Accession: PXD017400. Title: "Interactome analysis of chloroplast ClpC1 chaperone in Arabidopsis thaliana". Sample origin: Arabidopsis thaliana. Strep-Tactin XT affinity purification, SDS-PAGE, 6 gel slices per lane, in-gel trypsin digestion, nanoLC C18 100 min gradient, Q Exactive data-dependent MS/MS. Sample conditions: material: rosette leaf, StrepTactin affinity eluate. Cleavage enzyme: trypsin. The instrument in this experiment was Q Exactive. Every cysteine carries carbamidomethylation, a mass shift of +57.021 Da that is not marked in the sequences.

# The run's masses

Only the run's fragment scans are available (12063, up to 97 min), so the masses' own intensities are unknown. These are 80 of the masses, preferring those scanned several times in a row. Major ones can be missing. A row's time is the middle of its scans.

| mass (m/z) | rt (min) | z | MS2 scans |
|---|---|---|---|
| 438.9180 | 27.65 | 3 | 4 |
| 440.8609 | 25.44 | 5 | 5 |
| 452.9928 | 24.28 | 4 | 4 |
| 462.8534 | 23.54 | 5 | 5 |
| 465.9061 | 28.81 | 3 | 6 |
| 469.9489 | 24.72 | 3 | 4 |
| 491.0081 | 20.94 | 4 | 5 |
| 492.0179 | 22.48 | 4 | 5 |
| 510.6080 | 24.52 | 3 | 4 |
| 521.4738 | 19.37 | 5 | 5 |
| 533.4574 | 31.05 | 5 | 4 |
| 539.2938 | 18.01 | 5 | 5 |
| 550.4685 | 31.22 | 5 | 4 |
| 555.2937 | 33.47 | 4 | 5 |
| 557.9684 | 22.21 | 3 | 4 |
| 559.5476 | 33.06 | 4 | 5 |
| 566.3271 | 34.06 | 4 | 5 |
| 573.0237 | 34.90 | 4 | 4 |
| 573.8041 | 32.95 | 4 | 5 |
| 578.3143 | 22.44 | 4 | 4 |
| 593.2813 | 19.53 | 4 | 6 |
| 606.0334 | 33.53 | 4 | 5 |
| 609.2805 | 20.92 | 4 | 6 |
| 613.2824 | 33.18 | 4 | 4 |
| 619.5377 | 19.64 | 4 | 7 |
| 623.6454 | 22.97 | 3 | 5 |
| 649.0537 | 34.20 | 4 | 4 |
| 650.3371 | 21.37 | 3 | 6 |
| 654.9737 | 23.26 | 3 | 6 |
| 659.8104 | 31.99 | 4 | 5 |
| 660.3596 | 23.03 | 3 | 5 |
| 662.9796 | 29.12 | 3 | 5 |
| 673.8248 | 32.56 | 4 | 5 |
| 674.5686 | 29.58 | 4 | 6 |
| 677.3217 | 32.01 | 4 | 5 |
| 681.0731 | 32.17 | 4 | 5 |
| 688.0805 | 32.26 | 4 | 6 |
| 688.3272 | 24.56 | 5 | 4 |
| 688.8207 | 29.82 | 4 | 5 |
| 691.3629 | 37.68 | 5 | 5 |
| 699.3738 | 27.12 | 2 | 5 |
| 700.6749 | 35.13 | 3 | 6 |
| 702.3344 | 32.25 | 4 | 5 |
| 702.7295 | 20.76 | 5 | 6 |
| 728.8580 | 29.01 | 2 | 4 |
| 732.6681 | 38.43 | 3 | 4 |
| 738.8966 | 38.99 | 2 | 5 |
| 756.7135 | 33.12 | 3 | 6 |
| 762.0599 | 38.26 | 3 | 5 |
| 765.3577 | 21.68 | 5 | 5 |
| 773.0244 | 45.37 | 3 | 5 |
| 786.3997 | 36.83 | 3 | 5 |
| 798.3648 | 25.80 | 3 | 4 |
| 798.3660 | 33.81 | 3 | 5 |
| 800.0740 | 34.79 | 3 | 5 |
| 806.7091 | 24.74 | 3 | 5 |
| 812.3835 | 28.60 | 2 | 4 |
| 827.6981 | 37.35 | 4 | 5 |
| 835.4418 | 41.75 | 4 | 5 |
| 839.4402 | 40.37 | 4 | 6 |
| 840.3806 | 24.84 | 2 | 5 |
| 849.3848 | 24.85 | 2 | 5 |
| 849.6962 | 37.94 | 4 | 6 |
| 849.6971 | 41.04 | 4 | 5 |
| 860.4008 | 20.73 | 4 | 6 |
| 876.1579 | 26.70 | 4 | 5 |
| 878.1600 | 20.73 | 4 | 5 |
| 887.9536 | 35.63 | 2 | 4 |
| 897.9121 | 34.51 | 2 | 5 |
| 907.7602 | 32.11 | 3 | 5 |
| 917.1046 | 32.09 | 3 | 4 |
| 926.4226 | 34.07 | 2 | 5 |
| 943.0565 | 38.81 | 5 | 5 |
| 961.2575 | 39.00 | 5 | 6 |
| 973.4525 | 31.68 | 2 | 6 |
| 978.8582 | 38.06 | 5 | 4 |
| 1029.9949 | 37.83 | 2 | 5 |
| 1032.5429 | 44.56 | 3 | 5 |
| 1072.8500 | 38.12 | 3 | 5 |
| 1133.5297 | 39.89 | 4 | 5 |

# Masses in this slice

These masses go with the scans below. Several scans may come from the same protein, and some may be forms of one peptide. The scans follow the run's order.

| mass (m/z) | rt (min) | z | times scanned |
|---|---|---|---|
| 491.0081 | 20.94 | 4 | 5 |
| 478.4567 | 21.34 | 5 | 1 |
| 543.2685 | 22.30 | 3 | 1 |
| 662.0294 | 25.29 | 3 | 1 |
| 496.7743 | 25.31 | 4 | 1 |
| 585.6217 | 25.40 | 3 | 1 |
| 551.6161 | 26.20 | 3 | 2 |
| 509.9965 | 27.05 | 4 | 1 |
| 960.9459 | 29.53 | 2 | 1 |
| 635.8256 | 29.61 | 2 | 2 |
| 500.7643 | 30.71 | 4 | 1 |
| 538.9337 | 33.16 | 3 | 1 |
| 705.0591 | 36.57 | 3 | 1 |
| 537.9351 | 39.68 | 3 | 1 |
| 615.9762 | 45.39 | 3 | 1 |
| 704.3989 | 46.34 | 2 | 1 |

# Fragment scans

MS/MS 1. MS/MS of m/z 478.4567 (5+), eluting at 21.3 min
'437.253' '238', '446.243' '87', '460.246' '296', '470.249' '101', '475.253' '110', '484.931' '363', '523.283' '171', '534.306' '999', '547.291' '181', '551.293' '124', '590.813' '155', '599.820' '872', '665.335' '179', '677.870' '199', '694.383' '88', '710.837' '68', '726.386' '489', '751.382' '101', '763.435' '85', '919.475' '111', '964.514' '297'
Annotation:
437.253,y3 +YVR
534.306,y4 +P
763.435,y6 +TK
964.514,y8 +SN
551.293,y9++ +H
599.820,y10++ +P
677.870,y12++ +GV
726.386,y13++ +P
590.813,y10-H2O++
547.291,b5-H2O
751.382,b7-H2O
919.475,b9-H2O
460.246,b9-H2O++
470.249,int(KHFG)
665.335,int(PHSNTK)
Top candidate: EAVKHFGPAPGVPHSNTKPYVR (0.90)

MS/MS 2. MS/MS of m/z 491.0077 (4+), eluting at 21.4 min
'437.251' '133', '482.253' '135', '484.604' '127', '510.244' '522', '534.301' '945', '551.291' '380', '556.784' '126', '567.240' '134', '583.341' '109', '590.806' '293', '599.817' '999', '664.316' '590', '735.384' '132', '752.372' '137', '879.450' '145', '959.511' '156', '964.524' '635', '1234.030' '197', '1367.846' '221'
Compared with scan 1, the neutral mass is about 427.25 Da lighter. The peaks in common include that scan's y3, y4, y8, y9++ and y10++.
Annotation:
437.251,y3 +YVR
534.301,y4 +P
964.524,y8
551.291,y9++ +H
599.817,y10++ +P
510.244,b5
664.316,b7 +PG
590.806,y10-H2O++
Top candidate: HFGPAPGVPHSNTKPYVR (0.90)

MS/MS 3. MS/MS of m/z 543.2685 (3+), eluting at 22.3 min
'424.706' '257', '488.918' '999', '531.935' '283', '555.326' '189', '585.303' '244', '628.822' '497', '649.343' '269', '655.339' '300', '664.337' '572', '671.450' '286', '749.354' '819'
Annotation:
749.354,y7
424.706,y8++ +V
585.303,y11++ +AIH
628.822,y12++ +S
664.337,y13++ +A
655.339,y13-H2O++
Top candidate: YHASAIHVPGPEVAR + an aluminium ion in place of three protons (+23.958 Da) (site open) (0.40); alternatively other (0.60)

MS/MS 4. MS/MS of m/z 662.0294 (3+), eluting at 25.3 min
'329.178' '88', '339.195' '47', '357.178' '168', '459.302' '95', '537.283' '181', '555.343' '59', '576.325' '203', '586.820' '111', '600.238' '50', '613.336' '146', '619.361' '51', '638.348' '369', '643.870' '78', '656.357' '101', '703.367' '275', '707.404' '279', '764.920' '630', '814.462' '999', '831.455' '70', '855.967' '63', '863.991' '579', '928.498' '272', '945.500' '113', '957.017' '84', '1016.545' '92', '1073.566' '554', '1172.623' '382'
Annotation:
459.302,y4
703.367,y6 +ED
831.455,y7 +K
945.500,y8 +N
1016.545,y9 +A
1073.566,y10 +G
537.283,y10++
1172.623,y11 +V
586.820,y11++
707.404,y13++ +KL
764.920,y14++ +D
814.462,y15++ +V
863.991,y16++ +V
576.325,y16+++
928.498,y17++ +E
957.017,y18++ +G
638.348,y18+++
357.178,b4
329.178,y3-NH3
656.357,precursor-NH3+++
Top candidate: AGEVVDKLVGANKEDLQAK (0.99)

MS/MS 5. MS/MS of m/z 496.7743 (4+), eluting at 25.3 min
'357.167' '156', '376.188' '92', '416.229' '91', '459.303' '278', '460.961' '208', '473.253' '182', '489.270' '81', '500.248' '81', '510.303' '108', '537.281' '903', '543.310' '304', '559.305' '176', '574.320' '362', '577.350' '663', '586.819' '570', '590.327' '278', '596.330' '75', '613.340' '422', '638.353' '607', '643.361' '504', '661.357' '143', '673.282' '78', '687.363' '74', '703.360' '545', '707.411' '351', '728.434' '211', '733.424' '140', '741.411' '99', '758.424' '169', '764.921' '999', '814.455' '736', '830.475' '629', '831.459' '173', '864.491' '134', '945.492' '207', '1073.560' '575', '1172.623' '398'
The same neutral mass as scan 4, at another charge and at about the same time. Recurring here: that scan's y10, y10++, y11, y11++, y13++, y14++, y15++ and y18+++.
Annotation:
574.320,y5
703.360,y6 +E
831.459,y7 +K
416.229,y7++
945.492,y8 +N
473.253,y8++
1073.560,y10 +GA
537.281,y10++
1172.623,y11 +V
586.819,y11++
643.361,y12++ +L
707.411,y13++ +K
764.921,y14++ +D
814.455,y15++ +V
543.310,y15+++
638.353,y18+++ +GEV
Top candidate: AGEVVDKLVGANKEDLQAK (0.99)

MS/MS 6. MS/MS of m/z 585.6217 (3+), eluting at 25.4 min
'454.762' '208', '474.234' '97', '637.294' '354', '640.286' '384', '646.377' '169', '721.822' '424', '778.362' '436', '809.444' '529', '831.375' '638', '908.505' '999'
Annotation:
474.234,y4
637.294,y5 +Y
831.375,y7 +GH
640.286,y11++
721.822,y12++ +Y
778.362,y13++ +L
Top candidate: AKLYFDSVGHYSRPD (0.90)

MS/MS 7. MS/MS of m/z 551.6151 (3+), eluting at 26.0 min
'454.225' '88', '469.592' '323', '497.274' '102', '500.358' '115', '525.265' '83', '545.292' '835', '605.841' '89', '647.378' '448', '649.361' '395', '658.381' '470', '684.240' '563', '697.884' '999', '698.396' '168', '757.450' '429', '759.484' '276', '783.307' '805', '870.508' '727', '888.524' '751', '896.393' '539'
Annotation: none made
Top candidate: none found

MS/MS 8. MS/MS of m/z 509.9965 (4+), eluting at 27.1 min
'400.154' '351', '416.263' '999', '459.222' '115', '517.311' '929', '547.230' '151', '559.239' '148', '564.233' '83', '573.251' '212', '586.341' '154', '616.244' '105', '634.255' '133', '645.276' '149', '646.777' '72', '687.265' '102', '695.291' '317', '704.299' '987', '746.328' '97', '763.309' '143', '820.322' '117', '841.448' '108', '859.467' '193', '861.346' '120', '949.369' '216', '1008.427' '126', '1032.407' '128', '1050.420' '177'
Annotation:
416.263,y4
517.311,y5 +T
859.467,y8 +NDL
400.154,b3 +FDH
547.230,b4 +F
634.255,b5 +S
763.309,b6 +E
820.322,b7 +G
949.369,b8 +E
1050.420,b9 +T
646.777,b11++ +KN
704.299,b12++ +D
841.448,y8-H2O
616.244,b5-H2O
1032.407,b9-H2O
695.291,b12-H2O++
459.222,int(TKND)
Top candidate: FDHFSEGETKNDLTGLAR (0.99)

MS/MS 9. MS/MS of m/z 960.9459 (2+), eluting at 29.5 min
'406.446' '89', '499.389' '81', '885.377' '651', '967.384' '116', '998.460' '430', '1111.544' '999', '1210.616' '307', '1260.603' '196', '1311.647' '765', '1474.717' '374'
Annotation:
885.377,y8
998.460,y9 +I
1111.544,y10 +I
1210.616,y11 +V
1474.717,y13 +YT
Top candidate: NTCAYTVIISTSCSSTR (0.90)

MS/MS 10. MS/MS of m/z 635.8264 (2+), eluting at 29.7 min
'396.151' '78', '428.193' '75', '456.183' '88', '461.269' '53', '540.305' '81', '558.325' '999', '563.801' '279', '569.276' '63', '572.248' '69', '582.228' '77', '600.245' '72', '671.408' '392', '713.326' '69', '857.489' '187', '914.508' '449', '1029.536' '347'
Annotation:
461.269,y4
558.325,y5 +P
671.408,y6 +I
857.489,y7 +W
914.508,y8 +G
1029.536,y9 +D
563.801,y10++ +P
600.245,b6
713.326,b7 +I
396.151,b5-H2O
582.228,b6-H2O
572.248,a6
569.276,int(PDGWI)
Top candidate: SGPDGWIPNTVK (0.99)

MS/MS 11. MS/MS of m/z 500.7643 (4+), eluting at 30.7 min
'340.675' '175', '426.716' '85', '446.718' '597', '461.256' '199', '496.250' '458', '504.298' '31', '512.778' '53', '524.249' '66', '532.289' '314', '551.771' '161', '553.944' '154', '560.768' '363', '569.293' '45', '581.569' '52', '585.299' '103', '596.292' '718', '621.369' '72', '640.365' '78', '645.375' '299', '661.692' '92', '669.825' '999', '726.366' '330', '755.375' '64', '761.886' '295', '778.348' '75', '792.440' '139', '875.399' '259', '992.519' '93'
Annotation:
524.249,y4
340.675,y5++ +R
446.718,y7++ +PD
496.250,y8++ +V
560.768,y9++ +E
596.292,y10++ +A
669.825,y11++ +F
726.366,y12++ +L
761.886,y13++ +A
553.944,y14+++ +H
778.348,y6-NH3
875.399,y7-NH3
551.771,y9-H2O++
461.256,b4-NH3
532.289,b5-NH3
645.375,b6-NH3
792.440,b7-NH3
992.519,b9-NH3
Top candidate: QIVHALFAEVPDRYGER (0.99)

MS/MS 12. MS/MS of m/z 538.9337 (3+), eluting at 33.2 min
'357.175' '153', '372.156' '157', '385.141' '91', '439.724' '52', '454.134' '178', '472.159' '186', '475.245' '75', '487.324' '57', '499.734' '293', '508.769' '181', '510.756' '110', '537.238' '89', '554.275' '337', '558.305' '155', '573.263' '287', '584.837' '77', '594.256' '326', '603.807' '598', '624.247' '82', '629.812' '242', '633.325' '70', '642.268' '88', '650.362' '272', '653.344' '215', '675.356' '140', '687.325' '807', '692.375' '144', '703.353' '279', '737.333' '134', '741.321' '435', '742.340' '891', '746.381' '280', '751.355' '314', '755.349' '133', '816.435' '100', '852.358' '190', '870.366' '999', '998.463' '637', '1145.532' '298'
Annotation:
537.238,y4
594.256,y5 +G
741.321,y6 +F
870.366,y7 +E
998.463,y8 +K
499.734,y8++
1145.532,y9 +F
573.263,y9++
629.812,y10++ +L
687.325,y11++ +D
751.355,y12++ +Q
357.175,b3 +LQD
852.358,y7-H2O
742.340,y12-H2O++
Top candidate: LQDLFKEFGCE(me)SK (0.80); alternatively LQDLFKEFGCESK(me) (0.05)
These differ only in where the modification sits.

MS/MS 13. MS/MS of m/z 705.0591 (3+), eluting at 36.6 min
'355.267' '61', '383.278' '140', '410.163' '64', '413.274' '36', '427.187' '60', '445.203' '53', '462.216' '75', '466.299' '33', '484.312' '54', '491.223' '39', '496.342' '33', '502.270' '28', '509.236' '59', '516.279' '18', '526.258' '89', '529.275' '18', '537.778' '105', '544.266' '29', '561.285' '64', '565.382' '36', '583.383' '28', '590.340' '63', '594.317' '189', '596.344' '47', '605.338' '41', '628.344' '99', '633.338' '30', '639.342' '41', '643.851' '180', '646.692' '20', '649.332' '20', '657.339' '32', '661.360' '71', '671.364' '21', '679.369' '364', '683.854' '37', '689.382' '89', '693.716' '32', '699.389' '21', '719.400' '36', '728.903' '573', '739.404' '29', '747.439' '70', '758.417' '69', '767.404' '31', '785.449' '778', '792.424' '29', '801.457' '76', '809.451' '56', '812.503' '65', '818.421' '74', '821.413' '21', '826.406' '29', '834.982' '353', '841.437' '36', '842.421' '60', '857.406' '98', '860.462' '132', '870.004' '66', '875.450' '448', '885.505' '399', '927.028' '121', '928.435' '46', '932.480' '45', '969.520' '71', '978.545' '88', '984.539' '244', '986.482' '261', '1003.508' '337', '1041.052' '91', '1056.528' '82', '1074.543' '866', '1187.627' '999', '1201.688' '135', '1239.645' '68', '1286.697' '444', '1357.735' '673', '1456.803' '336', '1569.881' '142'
Annotation:
462.216,y4
561.285,y5 +V
689.382,y6 +K
818.421,y7 +E
875.450,y8 +G
1003.508,y9 +Q
1074.543,y10 +A
537.778,y10++
1187.627,y11 +L
594.317,y11++
1286.697,y12 +V
643.851,y12++
1357.735,y13 +A
679.369,y13++
1456.803,y14 +V
728.903,y14++
1569.881,y15 +I
785.449,y15++
834.982,y16++ +V
885.505,y17++ +T
445.203,b5
544.266,b6 +V
671.364,y6-H2O
986.482,y9-NH3
1056.528,y10-H2O
969.520,y19-NH3++
526.258,b6-H2O
639.342,b7-H2O
739.404,b8-NH3
809.451,b9-H2O
516.279,a6
699.389,precursor-NH3+++
413.274,int(TVIV)
Top candidate: GTGQTVIVAVLAQGEKVDEAK (0.99)

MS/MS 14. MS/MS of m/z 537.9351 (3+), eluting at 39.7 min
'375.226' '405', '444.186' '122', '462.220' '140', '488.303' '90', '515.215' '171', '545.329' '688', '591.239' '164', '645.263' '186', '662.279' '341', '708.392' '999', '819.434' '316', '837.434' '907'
Annotation:
375.226,y3 +IDK
488.303,y4 +L
545.329,y5 +G
708.392,y6 +Y
837.434,y7 +E
591.239,b5
662.279,b6 +A
819.434,y7-H2O
444.186,b4-H2O
Top candidate: FNAEEAIEYGLIDK (0.99)

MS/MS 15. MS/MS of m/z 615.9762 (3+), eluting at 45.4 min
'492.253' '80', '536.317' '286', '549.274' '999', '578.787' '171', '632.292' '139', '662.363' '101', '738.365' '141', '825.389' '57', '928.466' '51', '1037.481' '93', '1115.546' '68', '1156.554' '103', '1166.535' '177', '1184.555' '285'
Annotation:
492.253,y4
549.274,y5 +G
662.363,y6 +I
632.292,y11++
738.365,y13++ +VL
1037.481,b10
1184.555,b11 +F
1166.535,b11-H2O
1156.554,a11
Top candidate: GAELVLFPEGFIGGYPR with an aluminium ion in place of three protons (+23.958 Da) (unlocalised) (0.40); alternatively other (0.60)

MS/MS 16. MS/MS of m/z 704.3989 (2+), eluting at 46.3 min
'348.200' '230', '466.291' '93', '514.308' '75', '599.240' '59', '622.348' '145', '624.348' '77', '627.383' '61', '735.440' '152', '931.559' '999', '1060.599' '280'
Annotation:
622.348,y6
735.440,y7 +I
931.559,y9 +PV
466.291,y9++
1060.599,y10 +E
627.383,int(PVIGFL)
Top candidate: SFLEPVIGFLASK (0.90)

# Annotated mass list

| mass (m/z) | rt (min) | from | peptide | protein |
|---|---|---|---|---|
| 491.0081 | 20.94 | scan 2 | HFGPAPGVPHSNTKPYVR | RPL18C |
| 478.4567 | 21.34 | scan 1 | EAVKHFGPAPGVPHSNTKPYVR | RPL18C |
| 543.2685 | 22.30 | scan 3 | YHASAIHVPGPEVAR and an aluminium ion in place of three protons (+23.958 Da), position not fixed by the fragments (only a guess) | NIT1, if the peptide is right |
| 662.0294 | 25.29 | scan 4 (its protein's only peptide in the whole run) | AGEVVDKLVGANKEDLQAK | TRX4 (rests on one peptide) |
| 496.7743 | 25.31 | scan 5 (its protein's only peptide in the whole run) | AGEVVDKLVGANKEDLQAK | TRX4 (rests on one peptide) |
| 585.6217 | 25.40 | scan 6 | AKLYFDSVGHYSRPD | NIT1 (or a close relative) |
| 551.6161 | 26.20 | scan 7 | no label | - |
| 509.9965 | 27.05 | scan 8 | FDHFSEGETKNDLTGLAR | VHA-D |
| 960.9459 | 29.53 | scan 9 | NTCAYTVIISTSCSSTR | ATS3B |
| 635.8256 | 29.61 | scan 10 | SGPDGWIPNTVK | ATS3B |
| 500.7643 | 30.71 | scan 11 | QIVHALFAEVPDRYGER | RPL17 |
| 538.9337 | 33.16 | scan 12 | LQDLFKEFGCE(me)SK (site uncertain) | RPI3 |
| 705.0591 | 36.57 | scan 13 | GTGQTVIVAVLAQGEKVDEAK | RPL1 |
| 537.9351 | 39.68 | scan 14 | FNAEEAIEYGLIDK | CLPR2 |
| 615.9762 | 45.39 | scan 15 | GAELVLFPEGFIGGYPR, carrying an aluminium ion in place of three protons (+23.958 Da) at an undetermined site (only a guess) | NIT1, if the peptide is right |
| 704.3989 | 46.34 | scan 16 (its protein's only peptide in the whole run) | SFLEPVIGFLASK | BG2 (rests on one peptide) |

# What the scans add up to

- Scans 1 and 2: 2 peptides of Large ribosomal subunit protein eL18x (RPL18C, Q940B0). These scans cover residues 146-167 of its 187 residues.
- Scans 9 and 10: 2 peptides of Embryo-specific protein ATS3B (ATS3B, Q6NPM5). These scans cover residues 46-62 and 119-130 of its 190 residues.